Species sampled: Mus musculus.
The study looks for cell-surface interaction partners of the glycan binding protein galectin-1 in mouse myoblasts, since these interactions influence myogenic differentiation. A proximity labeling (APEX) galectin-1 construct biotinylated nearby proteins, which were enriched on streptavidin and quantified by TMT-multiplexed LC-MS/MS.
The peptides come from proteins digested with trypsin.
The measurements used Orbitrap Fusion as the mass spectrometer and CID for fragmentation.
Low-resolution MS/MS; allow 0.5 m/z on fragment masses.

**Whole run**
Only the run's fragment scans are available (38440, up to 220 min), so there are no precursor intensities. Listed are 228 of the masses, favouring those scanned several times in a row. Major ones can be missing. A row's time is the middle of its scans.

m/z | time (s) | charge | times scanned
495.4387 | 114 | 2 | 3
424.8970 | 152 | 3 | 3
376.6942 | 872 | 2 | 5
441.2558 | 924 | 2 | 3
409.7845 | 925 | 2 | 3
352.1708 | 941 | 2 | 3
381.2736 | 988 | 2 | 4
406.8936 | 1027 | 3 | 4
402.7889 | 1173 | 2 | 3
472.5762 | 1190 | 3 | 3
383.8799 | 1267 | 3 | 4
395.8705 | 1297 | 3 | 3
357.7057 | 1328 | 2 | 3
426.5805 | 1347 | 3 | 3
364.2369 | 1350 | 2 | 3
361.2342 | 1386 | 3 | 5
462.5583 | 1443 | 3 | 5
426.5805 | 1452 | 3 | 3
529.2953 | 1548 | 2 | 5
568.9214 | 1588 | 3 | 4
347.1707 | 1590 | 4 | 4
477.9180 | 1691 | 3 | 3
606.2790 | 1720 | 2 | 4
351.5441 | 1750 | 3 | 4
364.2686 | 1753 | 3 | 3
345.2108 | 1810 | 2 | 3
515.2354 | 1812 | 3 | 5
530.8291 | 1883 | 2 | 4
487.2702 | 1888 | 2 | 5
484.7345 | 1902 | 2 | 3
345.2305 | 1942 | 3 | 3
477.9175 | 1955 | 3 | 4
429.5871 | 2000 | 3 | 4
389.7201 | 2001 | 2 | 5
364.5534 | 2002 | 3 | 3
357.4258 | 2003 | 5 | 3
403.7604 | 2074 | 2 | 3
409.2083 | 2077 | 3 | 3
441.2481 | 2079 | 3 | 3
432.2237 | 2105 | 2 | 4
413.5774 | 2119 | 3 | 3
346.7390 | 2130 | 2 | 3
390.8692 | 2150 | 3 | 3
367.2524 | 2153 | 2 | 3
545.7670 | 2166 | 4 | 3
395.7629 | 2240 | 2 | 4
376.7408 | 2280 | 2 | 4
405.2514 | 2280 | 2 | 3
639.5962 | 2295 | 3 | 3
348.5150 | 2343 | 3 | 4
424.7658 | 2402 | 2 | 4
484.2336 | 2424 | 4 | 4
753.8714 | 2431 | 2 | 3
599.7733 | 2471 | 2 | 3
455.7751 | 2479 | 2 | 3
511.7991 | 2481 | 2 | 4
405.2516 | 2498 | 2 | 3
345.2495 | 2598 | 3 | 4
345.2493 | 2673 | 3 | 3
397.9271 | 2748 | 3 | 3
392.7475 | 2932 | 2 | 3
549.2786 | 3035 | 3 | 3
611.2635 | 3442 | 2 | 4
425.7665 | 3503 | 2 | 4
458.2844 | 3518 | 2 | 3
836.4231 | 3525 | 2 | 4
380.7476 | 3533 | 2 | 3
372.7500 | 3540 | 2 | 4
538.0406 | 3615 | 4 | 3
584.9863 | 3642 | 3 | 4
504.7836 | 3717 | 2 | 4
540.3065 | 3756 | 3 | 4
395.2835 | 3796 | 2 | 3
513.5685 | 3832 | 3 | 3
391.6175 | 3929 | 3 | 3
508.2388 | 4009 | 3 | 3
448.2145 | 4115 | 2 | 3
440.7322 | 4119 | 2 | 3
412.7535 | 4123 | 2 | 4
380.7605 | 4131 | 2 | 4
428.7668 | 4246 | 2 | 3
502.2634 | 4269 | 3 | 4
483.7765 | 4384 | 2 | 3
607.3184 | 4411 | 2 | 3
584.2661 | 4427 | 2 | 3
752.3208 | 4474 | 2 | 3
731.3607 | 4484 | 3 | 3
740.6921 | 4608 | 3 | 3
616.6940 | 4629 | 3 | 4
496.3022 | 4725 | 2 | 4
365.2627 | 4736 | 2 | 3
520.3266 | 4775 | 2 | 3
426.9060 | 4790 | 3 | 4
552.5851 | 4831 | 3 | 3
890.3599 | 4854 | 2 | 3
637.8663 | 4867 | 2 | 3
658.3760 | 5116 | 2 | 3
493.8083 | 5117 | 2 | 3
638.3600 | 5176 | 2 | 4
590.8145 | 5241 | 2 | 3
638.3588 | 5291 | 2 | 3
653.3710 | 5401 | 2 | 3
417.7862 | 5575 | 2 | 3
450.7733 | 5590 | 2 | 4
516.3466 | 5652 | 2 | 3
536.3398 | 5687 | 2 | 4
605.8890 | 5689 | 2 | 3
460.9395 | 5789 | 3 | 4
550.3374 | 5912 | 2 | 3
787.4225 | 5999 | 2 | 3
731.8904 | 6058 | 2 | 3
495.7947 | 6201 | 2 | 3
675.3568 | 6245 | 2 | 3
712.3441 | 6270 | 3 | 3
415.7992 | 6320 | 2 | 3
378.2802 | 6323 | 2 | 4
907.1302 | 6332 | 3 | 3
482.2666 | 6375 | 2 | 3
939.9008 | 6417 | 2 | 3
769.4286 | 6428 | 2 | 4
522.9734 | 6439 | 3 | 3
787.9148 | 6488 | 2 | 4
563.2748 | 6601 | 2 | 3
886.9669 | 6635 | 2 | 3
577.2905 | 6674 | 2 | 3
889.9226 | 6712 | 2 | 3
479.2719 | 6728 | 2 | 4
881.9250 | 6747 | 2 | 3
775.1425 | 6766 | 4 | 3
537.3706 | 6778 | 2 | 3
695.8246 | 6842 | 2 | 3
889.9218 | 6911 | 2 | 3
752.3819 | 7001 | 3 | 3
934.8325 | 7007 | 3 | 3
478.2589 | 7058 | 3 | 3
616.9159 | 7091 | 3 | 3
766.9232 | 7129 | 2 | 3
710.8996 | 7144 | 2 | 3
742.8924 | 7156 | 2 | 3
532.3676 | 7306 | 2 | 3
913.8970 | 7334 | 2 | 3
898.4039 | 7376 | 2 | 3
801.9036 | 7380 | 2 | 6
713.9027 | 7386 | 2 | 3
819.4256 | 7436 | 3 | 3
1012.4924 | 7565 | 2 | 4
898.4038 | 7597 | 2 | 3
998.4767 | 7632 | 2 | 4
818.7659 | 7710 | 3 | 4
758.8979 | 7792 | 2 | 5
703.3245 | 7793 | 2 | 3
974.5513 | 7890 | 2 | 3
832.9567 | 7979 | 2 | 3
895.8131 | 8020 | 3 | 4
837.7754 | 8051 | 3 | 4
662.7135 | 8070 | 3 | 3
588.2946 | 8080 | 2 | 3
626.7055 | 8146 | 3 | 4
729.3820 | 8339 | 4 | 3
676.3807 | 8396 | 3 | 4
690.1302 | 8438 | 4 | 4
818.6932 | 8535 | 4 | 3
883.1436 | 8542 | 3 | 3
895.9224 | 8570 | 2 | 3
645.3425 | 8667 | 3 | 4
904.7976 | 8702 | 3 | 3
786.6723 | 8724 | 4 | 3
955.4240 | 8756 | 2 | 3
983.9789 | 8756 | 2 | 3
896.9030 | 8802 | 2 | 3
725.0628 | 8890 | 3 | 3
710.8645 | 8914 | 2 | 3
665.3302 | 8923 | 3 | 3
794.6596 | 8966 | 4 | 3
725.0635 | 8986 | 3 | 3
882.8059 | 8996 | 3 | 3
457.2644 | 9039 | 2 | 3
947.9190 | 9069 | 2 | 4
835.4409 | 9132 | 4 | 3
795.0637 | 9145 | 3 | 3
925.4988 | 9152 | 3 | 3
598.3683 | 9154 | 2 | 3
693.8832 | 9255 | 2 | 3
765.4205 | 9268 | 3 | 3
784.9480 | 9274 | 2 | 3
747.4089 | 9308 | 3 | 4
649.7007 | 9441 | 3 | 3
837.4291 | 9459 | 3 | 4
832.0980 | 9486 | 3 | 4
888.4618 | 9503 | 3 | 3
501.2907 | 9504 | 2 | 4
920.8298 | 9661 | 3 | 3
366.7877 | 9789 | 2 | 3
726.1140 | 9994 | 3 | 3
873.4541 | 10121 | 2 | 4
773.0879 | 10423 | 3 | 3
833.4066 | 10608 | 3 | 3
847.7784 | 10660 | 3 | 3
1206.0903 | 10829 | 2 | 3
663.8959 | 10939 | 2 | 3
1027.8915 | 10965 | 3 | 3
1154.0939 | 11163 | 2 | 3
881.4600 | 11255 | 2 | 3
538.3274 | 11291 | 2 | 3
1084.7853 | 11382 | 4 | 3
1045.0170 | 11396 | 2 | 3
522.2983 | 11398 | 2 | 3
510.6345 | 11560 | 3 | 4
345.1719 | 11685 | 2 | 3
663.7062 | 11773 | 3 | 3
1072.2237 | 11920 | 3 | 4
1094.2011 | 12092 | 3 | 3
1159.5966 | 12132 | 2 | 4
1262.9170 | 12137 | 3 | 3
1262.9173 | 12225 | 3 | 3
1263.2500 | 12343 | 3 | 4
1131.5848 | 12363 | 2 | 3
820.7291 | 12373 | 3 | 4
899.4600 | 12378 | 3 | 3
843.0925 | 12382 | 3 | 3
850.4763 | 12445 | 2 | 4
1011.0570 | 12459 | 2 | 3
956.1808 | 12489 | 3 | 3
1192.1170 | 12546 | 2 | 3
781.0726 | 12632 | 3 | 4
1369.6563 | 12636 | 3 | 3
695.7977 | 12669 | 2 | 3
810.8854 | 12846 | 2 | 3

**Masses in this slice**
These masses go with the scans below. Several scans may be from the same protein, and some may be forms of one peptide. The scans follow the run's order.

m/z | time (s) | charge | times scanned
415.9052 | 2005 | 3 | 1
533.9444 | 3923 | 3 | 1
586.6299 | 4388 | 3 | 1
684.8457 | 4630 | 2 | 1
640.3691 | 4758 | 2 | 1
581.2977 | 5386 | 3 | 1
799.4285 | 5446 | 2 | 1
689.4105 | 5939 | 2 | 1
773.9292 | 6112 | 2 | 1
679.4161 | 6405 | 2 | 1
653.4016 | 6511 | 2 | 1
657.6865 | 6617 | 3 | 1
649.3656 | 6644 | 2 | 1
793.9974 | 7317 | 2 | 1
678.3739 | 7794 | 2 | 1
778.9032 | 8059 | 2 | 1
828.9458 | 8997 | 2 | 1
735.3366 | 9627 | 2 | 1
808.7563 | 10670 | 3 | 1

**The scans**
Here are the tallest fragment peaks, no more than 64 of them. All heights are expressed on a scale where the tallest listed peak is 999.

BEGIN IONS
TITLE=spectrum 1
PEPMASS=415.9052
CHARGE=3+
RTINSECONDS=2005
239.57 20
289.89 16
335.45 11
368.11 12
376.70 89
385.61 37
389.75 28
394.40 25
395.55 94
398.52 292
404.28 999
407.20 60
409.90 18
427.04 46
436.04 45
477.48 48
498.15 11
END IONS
Assigned peaks:
ion	m/z
b8^2	436.04
y2	477.48
Assignment: QHTVTTTTK[+229.1629]
Confidence: doubtful
From: Major prion protein (Prnp, P04925), if the peptide is right

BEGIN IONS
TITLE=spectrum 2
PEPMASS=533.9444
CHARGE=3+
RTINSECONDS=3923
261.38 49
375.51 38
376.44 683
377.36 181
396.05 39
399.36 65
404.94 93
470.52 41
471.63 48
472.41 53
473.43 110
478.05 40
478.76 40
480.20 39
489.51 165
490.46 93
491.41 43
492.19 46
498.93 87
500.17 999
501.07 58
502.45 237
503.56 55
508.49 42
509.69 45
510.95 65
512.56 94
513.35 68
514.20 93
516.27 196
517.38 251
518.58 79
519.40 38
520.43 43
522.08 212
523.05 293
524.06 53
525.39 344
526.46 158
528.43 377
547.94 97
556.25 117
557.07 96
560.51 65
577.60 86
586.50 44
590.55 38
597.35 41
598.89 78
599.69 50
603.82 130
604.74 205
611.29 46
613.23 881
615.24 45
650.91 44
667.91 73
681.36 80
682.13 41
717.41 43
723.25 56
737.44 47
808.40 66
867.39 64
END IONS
Assigned peaks:
ion	m/z
y1	376.44
y1 M+1	377.36
y2	489.51
p-H2O^3	528.43
b11^2	556.25
b12-H2O^2 or y3	603.82
b12^2	613.23
b6	681.36
Assignment: LHSDIDSGDGNIK[+229.1629]
Confidence: fairly confident
From: Cadherin-11 (Cdh11, P55288)

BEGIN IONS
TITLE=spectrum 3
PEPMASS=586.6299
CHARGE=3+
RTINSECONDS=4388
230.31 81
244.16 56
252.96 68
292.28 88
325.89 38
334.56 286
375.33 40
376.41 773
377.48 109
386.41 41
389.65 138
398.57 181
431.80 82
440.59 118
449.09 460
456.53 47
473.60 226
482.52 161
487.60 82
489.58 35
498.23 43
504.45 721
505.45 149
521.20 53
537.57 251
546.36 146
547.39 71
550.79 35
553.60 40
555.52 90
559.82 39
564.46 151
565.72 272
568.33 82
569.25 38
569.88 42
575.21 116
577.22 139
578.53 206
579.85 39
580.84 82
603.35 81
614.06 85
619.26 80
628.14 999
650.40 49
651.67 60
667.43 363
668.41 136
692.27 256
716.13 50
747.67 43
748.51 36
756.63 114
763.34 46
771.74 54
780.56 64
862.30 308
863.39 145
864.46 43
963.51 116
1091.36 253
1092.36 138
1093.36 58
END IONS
Assigned peaks:
ion	m/z
y3^2	334.56
y1	376.41
y1 M+1	377.48
y4^2	398.57
b7^2	431.80
y5^2	449.09
b8^2	482.52
y6^2	498.23
y2	504.45
y2 M+1	505.45
b9^2	546.36
y7^2	578.53
p-H2O^3	580.84
b5	603.35
b10^2	628.14
y3-NH3	650.40
y3	667.43
y3 M+1	668.41
b11^2	692.27
y9^2	716.13
b6	763.34
y10^2	780.56
b7	862.30
b7 M+1	863.39
b8	963.51
b9	1091.36
b9 M+1	1092.36
Assignment: VVEQM[+15.9949]C[+57.0215]VTQYQK[+229.1629]
Confidence: confident
From: Major prion protein (Prnp, P04925)

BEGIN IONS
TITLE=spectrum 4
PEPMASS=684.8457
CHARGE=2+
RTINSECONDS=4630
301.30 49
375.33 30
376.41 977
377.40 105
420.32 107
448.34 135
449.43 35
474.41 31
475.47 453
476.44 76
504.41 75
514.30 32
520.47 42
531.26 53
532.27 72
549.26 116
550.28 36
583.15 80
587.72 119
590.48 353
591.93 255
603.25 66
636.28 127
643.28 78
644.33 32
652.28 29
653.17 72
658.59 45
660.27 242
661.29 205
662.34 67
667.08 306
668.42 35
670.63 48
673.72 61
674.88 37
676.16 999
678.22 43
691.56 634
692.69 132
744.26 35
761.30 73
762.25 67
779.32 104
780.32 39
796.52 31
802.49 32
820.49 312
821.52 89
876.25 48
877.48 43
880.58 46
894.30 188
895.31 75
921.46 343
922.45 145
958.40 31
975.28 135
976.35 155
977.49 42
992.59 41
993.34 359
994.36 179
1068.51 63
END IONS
Assigned peaks:
ion	m/z
b3	301.30
y1	376.41
y1 M+1	377.40
a4	420.32
b4	448.34
b4 M+1	449.43
y2	475.47
y2 M+1	476.44
b5-H2O	531.26
b5-NH3	532.27
b5	549.26
b5 M+1	550.28
y3	590.48
y8^2	591.93
b6-H2O	660.27
p-H2O^2	676.16
b6	678.22
y4	691.56
y4 M+1	692.69
b7-H2O	761.30
b7	779.32
b7 M+1	780.32
y5-H2O	802.49
y5	820.49
y5 M+1	821.52
b8-H2O	876.25
b8	894.30
b8 M+1	895.31
y6	921.46
y6 M+1	922.45
b9-H2O	975.28
b9-NH3	976.35
b9-NH3 M+1	977.49
b9	993.34
b9 M+1	994.36
y7	1068.51
Assignment: GENFTETDVK[+229.1629]
Confidence: confident
From: Major prion protein (Prnp, P04925)

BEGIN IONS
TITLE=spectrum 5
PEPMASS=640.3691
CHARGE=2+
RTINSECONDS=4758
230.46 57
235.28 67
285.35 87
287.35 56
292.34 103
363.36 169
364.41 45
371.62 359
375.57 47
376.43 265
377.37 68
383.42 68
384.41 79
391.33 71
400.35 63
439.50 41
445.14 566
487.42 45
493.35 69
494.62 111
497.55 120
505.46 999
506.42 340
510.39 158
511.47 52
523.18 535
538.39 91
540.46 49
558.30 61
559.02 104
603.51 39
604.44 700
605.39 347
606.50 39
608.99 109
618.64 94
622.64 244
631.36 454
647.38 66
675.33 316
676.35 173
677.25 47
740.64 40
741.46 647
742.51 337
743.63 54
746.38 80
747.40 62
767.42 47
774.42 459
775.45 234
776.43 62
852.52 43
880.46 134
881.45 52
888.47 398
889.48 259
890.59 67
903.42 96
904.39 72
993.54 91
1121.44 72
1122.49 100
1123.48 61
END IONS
Assigned peaks:
ion	m/z
y1	376.43
y2-H2O	487.42
y2	505.46
y3	604.44
p-H2O^2	631.36
y4	675.33
y5	774.42
y6	903.42
Assignment: [+229.1629]-M[+15.9949]EVAVEK[+229.1629]
Confidence: confident
From: Transcription intermediary factor 1-alpha (Trim24, Q64127)

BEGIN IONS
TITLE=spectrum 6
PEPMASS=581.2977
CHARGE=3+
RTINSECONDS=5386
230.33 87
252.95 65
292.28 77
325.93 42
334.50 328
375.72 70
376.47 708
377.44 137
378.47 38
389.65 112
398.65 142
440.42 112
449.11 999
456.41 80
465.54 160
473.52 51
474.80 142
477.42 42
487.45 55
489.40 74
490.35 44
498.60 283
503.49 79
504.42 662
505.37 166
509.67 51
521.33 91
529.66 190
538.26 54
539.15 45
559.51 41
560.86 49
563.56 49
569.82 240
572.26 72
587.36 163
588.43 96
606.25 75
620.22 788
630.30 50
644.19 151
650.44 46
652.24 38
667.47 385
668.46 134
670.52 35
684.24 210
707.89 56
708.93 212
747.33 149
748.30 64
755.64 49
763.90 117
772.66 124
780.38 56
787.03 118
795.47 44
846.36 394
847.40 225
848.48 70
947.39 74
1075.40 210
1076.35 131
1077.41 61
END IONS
Against scan 3, this peptide measures about 16.00 Da lighter. Shared peaks include that scan's y1, y2, y3, y3^2, y5^2 and y6^2. Moved by the same mass: scan 3's b5 to 587.36, b6 to 747.33, b7 to 846.36, b8 to 947.39, b9 to 1075.40.
Assigned peaks:
ion	m/z
y2^2	252.95
y3^2	334.50
y1	376.47
y1 M+1	377.44
y5^2	449.11
b4	456.41
b8-H2O^2	465.54
y2-NH3	487.45
y6^2	498.60
y2	504.42
y2 M+1	505.37
b5	587.36
b10^2	620.22
y8^2	644.19
y3-NH3	650.44
y3	667.47
y3 M+1	668.46
b11^2	684.24
y9^2	707.89
b6	747.33
b6 M+1	748.30
y10^2	772.66
y4	795.47
b7	846.36
b7 M+1	847.40
b8	947.39
b9	1075.40
b9 M+1	1076.35
Assignment: VVEQMC[+57.0215]VTQYQK[+229.1629]
Confidence: confident
From: Major prion protein (Prnp, P04925)

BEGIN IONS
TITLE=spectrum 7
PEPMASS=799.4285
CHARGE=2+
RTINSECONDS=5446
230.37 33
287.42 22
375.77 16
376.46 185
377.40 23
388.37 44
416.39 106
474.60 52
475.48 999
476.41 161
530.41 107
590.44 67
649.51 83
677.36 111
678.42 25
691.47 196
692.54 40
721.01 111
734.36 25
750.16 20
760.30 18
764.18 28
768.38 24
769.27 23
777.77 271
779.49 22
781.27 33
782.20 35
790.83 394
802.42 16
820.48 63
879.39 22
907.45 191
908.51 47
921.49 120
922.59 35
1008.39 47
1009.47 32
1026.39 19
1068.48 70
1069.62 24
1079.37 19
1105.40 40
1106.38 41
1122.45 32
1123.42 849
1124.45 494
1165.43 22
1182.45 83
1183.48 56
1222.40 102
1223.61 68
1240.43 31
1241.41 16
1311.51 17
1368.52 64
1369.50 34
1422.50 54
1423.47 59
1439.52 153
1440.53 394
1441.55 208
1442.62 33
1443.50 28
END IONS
Against scan 4, this peptide measures about 229.17 Da heavier. Recurring here: that scan's y1, y2, y3, y4, y5, y6 and y7. Moved by the same mass: that scan's b3 to 530.41, b4 to 677.36, b6 to 907.45, b7 to 1008.39, b8 to 1123.42.
Assigned peaks:
ion	m/z
y1	376.46
y1 M+1	377.40
a2	388.37
b2	416.39
y2	475.48
y2 M+1	476.41
b3	530.41
y3	590.44
a4	649.51
b4	677.36
b4 M+1	678.42
y4	691.47
y4 M+1	692.54
b5-H2O	760.30
p-H2O^2	790.83
y5-H2O	802.42
y5	820.48
a6	879.39
b6	907.45
b6 M+1	908.51
y6	921.49
y6 M+1	922.59
b7	1008.39
b7 M+1	1009.47
y7	1068.48
y7 M+1	1069.62
b8-H2O	1105.40
b8-NH3	1106.38
b8	1123.42
b8 M+1	1124.45
y8	1182.45
y8 M+1	1183.48
b9	1222.40
Assignment: [+229.1629]-GENFTETDVK[+229.1629]
Confidence: confident
From: Major prion protein (Prnp, P04925)

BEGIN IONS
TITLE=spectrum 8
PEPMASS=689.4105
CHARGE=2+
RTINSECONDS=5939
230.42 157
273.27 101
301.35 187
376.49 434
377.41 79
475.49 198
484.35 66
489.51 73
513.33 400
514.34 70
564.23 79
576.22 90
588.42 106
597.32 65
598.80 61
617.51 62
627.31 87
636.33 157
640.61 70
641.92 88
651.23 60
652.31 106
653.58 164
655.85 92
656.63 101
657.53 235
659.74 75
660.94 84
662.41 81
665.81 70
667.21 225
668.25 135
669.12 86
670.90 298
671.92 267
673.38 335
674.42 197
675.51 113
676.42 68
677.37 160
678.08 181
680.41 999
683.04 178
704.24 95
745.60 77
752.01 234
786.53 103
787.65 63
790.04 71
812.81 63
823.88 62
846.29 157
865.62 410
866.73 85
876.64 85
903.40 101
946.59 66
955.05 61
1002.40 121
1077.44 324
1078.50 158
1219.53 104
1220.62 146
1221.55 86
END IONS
Assigned peaks:
ion	m/z
a1	273.27
b1	301.35
y1 or y4^2	376.49
y2	475.49
b3	513.33
b3 M+1	514.34
y3	588.42
b4	627.31
p-H2O^2	680.41
y5	865.62
y5 M+1	866.73
b6	903.40
y7	1077.44
y7 M+1	1078.50
Assignment: [+229.1629]-APDNYIVK[+229.1629]
Confidence: leaning
From: ATP-dependent RNA helicase DDX1 (Ddx1, Q91VR5), if the peptide is right

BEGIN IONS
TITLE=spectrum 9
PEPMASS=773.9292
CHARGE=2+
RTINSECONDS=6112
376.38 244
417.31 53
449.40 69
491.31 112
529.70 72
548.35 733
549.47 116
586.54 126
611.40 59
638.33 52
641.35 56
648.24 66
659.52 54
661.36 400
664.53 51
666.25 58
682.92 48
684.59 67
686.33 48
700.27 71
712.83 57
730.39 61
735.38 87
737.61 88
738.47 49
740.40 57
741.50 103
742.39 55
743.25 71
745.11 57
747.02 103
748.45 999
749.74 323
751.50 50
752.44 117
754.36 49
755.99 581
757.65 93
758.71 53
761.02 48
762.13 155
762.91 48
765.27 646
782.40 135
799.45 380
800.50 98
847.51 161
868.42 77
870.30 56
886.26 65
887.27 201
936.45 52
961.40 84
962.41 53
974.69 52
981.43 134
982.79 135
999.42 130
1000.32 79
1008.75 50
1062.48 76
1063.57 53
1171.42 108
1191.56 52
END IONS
Assigned peaks:
ion	m/z
y1	376.38
y2	491.31
y3	548.35
y3 M+1	549.47
y4	661.36
b6	700.27
y5-H2O	730.39
y5	748.45
p-H2O^2	765.27
b7-NH3	782.40
b7	799.45
b7 M+1	800.50
y6	847.51
b8-H2O	868.42
b9	999.42
b9 M+1	1000.32
y9	1191.56
Assignment: ILEETNVSLGDK[+229.1629]
Confidence: confident
From: Transport and Golgi organization protein 1 homolog (Mia3, Q8BI84)

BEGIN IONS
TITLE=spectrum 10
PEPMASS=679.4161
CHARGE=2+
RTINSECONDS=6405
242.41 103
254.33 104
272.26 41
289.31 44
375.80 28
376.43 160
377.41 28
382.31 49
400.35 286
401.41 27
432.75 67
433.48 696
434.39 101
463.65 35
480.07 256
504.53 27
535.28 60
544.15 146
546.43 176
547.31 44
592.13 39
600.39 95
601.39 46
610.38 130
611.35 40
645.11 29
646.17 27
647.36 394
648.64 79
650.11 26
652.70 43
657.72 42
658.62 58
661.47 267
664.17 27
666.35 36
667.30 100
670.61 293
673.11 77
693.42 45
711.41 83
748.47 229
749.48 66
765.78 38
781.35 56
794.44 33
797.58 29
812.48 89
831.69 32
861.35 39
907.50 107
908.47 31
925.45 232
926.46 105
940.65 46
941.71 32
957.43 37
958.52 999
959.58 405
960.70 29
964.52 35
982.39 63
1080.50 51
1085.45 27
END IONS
Assigned peaks:
ion	m/z
b3-H2O	254.33
b3	272.26
y1	376.43
y1 M+1	377.41
b4-H2O	382.31
b4	400.35
b4 M+1	401.41
y2	433.48
y2 M+1	434.39
y7^2 or b5-NH3	480.07
y8^2	544.15
y3	546.43
y3 M+1	547.31
y9^2	600.39
b6	610.38
b6 M+1	611.35
y4	647.36
p-H2O^2	670.61
b7-H2O	693.42
b7	711.41
y5	748.47
y5 M+1	749.48
b8-H2O	794.44
b8	812.48
b9-H2O	907.50
b9	925.45
b9 M+1	926.46
y7-H2O	940.65
y7	958.52
y7 M+1	959.58
b10-H2O	964.52
Assignment: ASLQPITTLGK[+229.1629]
Confidence: confident
From: Inactive tyrosine-protein kinase 7 (Ptk7, Q8BKG3)

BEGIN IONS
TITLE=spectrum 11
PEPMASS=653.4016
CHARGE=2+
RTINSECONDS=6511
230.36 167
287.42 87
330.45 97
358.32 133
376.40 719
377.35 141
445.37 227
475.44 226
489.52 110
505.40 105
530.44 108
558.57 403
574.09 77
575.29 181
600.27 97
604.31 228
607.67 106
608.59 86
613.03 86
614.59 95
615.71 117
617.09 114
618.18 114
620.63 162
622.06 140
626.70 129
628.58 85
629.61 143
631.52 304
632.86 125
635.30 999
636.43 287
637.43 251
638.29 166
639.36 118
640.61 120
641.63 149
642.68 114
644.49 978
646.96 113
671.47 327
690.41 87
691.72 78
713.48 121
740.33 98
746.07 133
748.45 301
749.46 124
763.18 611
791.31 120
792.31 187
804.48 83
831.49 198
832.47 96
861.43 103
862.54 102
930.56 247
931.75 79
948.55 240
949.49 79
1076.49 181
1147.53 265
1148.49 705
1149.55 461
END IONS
Assigned peaks:
ion	m/z
b1	287.42
a2	330.45
b2 or y1-H2O	358.32
y1	376.40
y1 M+1	377.35
b3	445.37
y2	475.44
b4	558.57
y3	635.30
y3 M+1	636.43
p-H2O^2	644.49
b5	671.47
y4	748.45
y4 M+1	749.46
b6	831.49
b6 M+1	832.47
y5	861.43
b7	930.56
b7 M+1	931.75
y6	948.55
y6 M+1	949.49
Assignment: [+229.1629]-GASLLC[+57.0215]VK[+229.1629]
Confidence: confident
From: Endosialin (Cd248, Q91V98)

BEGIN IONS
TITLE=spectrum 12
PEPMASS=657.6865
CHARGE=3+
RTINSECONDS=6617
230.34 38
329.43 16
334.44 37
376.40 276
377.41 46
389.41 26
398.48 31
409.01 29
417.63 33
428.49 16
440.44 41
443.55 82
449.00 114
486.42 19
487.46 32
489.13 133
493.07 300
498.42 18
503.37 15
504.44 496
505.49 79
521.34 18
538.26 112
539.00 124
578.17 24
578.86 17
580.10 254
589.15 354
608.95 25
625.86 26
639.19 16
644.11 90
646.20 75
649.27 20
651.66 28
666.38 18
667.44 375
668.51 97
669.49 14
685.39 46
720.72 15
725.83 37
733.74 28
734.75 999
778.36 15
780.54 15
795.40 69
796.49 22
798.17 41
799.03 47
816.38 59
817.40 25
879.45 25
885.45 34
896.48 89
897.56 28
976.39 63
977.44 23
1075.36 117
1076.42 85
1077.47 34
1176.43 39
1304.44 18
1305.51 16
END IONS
Relative to scan 6, the neutral mass is about 229.17 Da heavier. The peaks in common include that scan's y1, y2, y3, y4 and y5^2. Shifted by that mass: scan 6's b4 to 685.39, b5 to 816.38, b6 to 976.39, b7 to 1075.36, b8 to 1176.43.
Assigned peaks:
ion	m/z
y1	376.40
y1 M+1	377.41
y5^2	449.00
b6^2 or y6-H2O^2	489.13
y2	504.44
y2 M+1	505.49
b7^2	538.26
y7^2	578.17
b8-H2O^2	580.10
b8^2	589.15
y8^2 or b9-H2O^2	644.11
y3-H2O	649.27
y3	667.44
y3 M+1	668.51
b4	685.39
b10^2	734.75
y4	795.40
y4 M+1	796.49
b5	816.38
b5 M+1	817.40
y5-NH3	879.45
y5	896.48
y5 M+1	897.56
b6	976.39
b6 M+1	977.44
b7	1075.36
b7 M+1	1076.42
b8	1176.43
Assignment: [+229.1629]-VVEQMC[+57.0215]VTQYQK[+229.1629]
Confidence: confident
From: Major prion protein (Prnp, P04925)

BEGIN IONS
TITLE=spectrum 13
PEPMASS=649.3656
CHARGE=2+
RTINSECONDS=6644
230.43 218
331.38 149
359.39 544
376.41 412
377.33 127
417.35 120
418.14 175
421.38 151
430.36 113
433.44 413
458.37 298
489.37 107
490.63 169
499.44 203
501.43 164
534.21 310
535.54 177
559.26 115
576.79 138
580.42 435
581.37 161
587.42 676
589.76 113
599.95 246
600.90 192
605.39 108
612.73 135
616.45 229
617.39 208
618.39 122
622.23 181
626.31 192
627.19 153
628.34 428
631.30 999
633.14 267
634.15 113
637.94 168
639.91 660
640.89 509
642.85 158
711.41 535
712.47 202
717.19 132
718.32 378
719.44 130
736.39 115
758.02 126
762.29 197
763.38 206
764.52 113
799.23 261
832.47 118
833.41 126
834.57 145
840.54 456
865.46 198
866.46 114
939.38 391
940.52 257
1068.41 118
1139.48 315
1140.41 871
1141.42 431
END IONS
Assigned peaks:
ion	m/z
a1	331.38
b1	359.39
y1	376.41
y1 M+1	377.33
a2	430.36
y2	433.44
b2	458.37
a3	559.26
y3	580.42
y3 M+1	581.37
b3	587.42
p-H2O^2	639.91
y4	711.41
y4 M+1	712.47
b4	718.32
b4 M+1	719.44
y5	840.54
b5	865.46
b5 M+1	866.46
y6	939.38
y6 M+1	940.52
Assignment: [+229.1629]-EVEMFGK[+229.1629]
Confidence: confident
From: Inactive tyrosine-protein kinase 7 (Ptk7, Q8BKG3)

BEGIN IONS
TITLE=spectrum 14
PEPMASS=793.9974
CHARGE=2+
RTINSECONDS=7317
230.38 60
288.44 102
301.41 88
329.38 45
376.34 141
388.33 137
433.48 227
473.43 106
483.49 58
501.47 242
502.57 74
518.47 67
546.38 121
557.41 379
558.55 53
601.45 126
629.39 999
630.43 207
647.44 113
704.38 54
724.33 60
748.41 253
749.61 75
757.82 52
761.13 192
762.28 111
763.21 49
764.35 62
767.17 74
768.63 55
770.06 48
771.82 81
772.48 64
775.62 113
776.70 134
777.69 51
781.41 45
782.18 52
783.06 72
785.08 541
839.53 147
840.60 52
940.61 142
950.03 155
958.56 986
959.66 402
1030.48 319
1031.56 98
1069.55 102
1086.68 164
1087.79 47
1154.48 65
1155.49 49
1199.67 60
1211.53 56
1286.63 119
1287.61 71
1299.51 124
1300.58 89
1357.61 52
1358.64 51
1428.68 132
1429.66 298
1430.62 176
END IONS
Compared with scan 10, the neutral mass is about 229.16 Da heavier. Shared peaks include scan 10's y1, y2, y3, y4, y5 and y7. Shifted by that mass: that scan's b3 to 501.47, b4 to 629.39, b6 to 839.53, b7 to 940.61.
Assigned peaks:
ion	m/z
b1	301.41
y1	376.34
b2	388.33
y2	433.48
a3	473.43
b3-H2O	483.49
b3	501.47
b3 M+1	502.57
y3	546.38
a4	601.45
b4	629.39
y4	647.44
y5	748.41
y5 M+1	749.61
p-H2O^2	785.08
b6	839.53
b6 M+1	840.60
b7	940.61
y7	958.56
y7 M+1	959.66
y8	1086.68
y8 M+1	1087.79
y9	1199.67
b10	1211.53
y10	1286.63
y10 M+1	1287.61
Assignment: [+229.1629]-ASLQPITTLGK[+229.1629]
Confidence: confident
From: Inactive tyrosine-protein kinase 7 (Ptk7, Q8BKG3)

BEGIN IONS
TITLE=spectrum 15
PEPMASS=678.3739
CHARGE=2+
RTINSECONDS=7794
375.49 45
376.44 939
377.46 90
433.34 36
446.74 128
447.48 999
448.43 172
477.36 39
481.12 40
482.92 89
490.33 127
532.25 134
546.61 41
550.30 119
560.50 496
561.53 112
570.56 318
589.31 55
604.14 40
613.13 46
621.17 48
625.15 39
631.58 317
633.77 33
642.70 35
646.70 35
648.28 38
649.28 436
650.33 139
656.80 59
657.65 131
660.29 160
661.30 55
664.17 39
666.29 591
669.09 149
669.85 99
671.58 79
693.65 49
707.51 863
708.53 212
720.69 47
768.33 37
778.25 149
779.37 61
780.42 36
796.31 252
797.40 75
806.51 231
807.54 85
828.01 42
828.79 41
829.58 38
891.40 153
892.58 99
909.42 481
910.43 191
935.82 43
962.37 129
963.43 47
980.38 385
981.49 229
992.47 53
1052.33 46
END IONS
Assigned peaks:
ion	m/z
y1	376.44
y1 M+1	377.46
y2	447.48
y2 M+1	448.43
b5-H2O	532.25
b5	550.30
y3	560.50
y3 M+1	561.53
y8^2	570.56
b6	649.28
b6 M+1	650.33
y4	707.51
y4 M+1	708.53
a7	768.33
b7-H2O	778.25
b7-H2O M+1	779.37
b7	796.31
b7 M+1	797.40
y5	806.51
y5 M+1	807.54
b8-H2O	891.40
b8-H2O M+1	892.58
b8	909.42
b8 M+1	910.43
b9-H2O	962.37
b9-H2O M+1	963.43
b9	980.38
b9 M+1	981.49
Assignment: SEFGEVFLAK[+229.1629]
Confidence: confident
From: Inactive tyrosine-protein kinase 7 (Ptk7, Q8BKG3)

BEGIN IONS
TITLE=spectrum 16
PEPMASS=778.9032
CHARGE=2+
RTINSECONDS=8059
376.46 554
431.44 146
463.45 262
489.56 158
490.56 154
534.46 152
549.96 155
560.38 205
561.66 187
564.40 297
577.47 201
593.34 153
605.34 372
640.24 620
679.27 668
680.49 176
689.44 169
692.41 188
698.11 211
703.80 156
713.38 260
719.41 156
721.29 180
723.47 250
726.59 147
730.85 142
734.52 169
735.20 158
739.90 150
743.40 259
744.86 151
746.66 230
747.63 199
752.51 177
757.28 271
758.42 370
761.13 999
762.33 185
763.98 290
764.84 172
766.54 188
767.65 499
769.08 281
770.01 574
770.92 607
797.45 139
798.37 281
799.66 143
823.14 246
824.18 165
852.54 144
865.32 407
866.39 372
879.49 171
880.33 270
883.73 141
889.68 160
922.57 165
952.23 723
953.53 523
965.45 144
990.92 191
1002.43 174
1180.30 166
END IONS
Assigned peaks:
ion	m/z
y1	376.46
y2	463.45
y3	564.40
b6	605.34
y10^2	640.24
y4	679.27
b7	692.41
y11^2	713.38
p-H2O^2	770.01
y5	865.32
y6	952.23
Assignment: MFVGGLSWDTSK[+229.1629]
Confidence: confident
From: Heterogeneous nuclear ribonucleoprotein A/B (Hnrnpab, Q99020)

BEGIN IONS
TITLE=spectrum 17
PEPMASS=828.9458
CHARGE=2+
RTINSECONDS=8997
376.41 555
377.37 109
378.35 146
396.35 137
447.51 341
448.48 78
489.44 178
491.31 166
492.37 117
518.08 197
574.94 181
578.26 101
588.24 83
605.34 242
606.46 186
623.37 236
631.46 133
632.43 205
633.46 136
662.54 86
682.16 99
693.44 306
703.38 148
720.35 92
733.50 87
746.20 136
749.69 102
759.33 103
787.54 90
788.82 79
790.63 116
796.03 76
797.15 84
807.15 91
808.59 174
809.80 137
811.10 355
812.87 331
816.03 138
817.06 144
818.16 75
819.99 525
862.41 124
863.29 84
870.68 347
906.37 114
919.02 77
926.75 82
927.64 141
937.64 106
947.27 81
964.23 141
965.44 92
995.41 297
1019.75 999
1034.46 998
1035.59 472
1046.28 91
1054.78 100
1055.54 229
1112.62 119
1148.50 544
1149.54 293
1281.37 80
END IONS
Assigned peaks:
ion	m/z
y1	376.41
y1 M+1	377.37
b3-H2O	378.35
b3	396.35
y2	489.44
b4-H2O	491.31
y7^2	518.08
y8^2	574.94
b5-H2O	605.34
b5	623.37
y9^2	631.46
y10^2	682.16
y4	693.44
b6-NH3	703.38
b6	720.35
y5	808.59
p-H2O^2	819.99
y6	937.64
y7	1034.46
y7 M+1	1035.59
y8	1148.50
y8 M+1	1149.54
Assignment: FFTINPEDGFIK[+229.1629]
Confidence: confident
From: Cadherin-11 (Cdh11, P55288)

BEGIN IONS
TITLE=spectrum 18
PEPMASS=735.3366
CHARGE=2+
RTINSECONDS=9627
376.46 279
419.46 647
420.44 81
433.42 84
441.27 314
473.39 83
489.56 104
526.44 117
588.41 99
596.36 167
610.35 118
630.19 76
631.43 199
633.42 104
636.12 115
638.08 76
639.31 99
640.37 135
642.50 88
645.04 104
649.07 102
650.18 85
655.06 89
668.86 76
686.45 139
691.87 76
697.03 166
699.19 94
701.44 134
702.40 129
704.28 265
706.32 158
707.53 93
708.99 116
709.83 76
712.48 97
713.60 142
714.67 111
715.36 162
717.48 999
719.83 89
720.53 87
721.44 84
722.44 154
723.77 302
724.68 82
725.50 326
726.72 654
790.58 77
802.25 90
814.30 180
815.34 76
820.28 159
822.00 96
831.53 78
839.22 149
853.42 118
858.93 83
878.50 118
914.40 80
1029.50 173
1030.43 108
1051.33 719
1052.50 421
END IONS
Assigned peaks: none
Assignment: no peptide assigned

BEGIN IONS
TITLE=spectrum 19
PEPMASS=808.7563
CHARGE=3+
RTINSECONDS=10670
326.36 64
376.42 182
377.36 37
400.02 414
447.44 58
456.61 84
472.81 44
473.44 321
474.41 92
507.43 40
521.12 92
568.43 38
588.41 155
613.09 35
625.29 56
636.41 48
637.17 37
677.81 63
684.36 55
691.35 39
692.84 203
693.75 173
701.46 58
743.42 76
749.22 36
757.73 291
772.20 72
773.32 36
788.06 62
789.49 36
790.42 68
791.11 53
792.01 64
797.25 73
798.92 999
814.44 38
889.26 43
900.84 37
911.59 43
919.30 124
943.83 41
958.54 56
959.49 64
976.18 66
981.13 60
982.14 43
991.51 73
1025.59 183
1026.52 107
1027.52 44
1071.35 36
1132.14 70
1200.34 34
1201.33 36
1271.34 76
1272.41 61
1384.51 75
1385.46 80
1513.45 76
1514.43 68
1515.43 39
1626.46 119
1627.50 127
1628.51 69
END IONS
Assigned peaks:
ion	m/z
y1	376.42
y1 M+1	377.36
y5^2	400.02
y6^2	456.61
y2	473.44
y2 M+1	474.41
y7^2	521.12
y3	588.41
b5	625.29
b11^2	636.41
b12^2	692.84
y4	701.46
b13^2	757.73
b6	772.20
b6 M+1	773.32
y12^2	798.92
y6	911.59
b16^2	919.30
b9	1071.35
b10	1200.34
b11	1271.34
b11 M+1	1272.41
b12	1384.51
b12 M+1	1385.46
b13	1513.45
b13 M+1	1514.43
b14	1626.46
b14 M+1	1627.50
Assignment: EYFGQFGEIEAIELPIDPK[+229.1629]
Confidence: confident
From: Heterogeneous nuclear ribonucleoprotein A/B (Hnrnpab, Q99020)

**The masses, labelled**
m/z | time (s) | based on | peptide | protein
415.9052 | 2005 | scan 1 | QHTVTTTTK[+229.1629] (only a guess) | Prnp, if the peptide is right
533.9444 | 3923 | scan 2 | LHSDIDSGDGNIK[+229.1629] | Cdh11
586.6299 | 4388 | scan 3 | VVEQM[+15.9949]C[+57.0215]VTQYQK[+229.1629] | Prnp
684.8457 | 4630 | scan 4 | GENFTETDVK[+229.1629] | Prnp
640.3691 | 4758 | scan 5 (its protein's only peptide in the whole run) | [+229.1629]-M[+15.9949]EVAVEK[+229.1629] | Trim24 (rests on one peptide)
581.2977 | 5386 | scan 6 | VVEQMC[+57.0215]VTQYQK[+229.1629] | Prnp
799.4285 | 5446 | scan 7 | [+229.1629]-GENFTETDVK[+229.1629] | Prnp
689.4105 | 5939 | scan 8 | [+229.1629]-APDNYIVK[+229.1629] (uncertain) | Ddx1, if the peptide is right
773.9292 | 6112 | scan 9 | ILEETNVSLGDK[+229.1629] | Mia3
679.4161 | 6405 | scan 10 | ASLQPITTLGK[+229.1629] | Ptk7
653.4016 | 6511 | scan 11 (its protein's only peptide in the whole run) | [+229.1629]-GASLLC[+57.0215]VK[+229.1629] | Cd248 (rests on one peptide)
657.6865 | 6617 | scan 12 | [+229.1629]-VVEQMC[+57.0215]VTQYQK[+229.1629] | Prnp
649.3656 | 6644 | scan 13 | [+229.1629]-EVEMFGK[+229.1629] | Ptk7
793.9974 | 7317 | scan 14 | [+229.1629]-ASLQPITTLGK[+229.1629] | Ptk7
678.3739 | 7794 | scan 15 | SEFGEVFLAK[+229.1629] | Ptk7
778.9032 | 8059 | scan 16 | MFVGGLSWDTSK[+229.1629] | Hnrnpab
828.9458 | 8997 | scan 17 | FFTINPEDGFIK[+229.1629] | Cdh11
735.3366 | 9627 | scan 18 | unlabelled | -
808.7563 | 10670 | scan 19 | EYFGQFGEIEAIELPIDPK[+229.1629] | Hnrnpab

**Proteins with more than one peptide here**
- Scans 2 and 17: 2 peptides of Cadherin-11 (Cdh11, P55288). These scans cover residues 77-89 and 430-441 of its 796 residues.
- Scans 3, 4, 6, 7 and 12: 2 peptides of Major prion protein (Prnp, P04925). These scans cover residues 194-203 and 208-219 of its 254 residues. Scan 1 may belong here too.
- Scans 10, 13, 14 and 15: 3 peptides of Inactive tyrosine-protein kinase 7 (Ptk7, Q8BKG3). These scans cover residues 786-806 and 838-844 of its 1062 residues.
- Scans 16 and 19: 2 peptides of Heterogeneous nuclear ribonucleoprotein A/B (Hnrnpab, Q99020). These scans cover residues 77-88 and 177-195 of its 285 residues.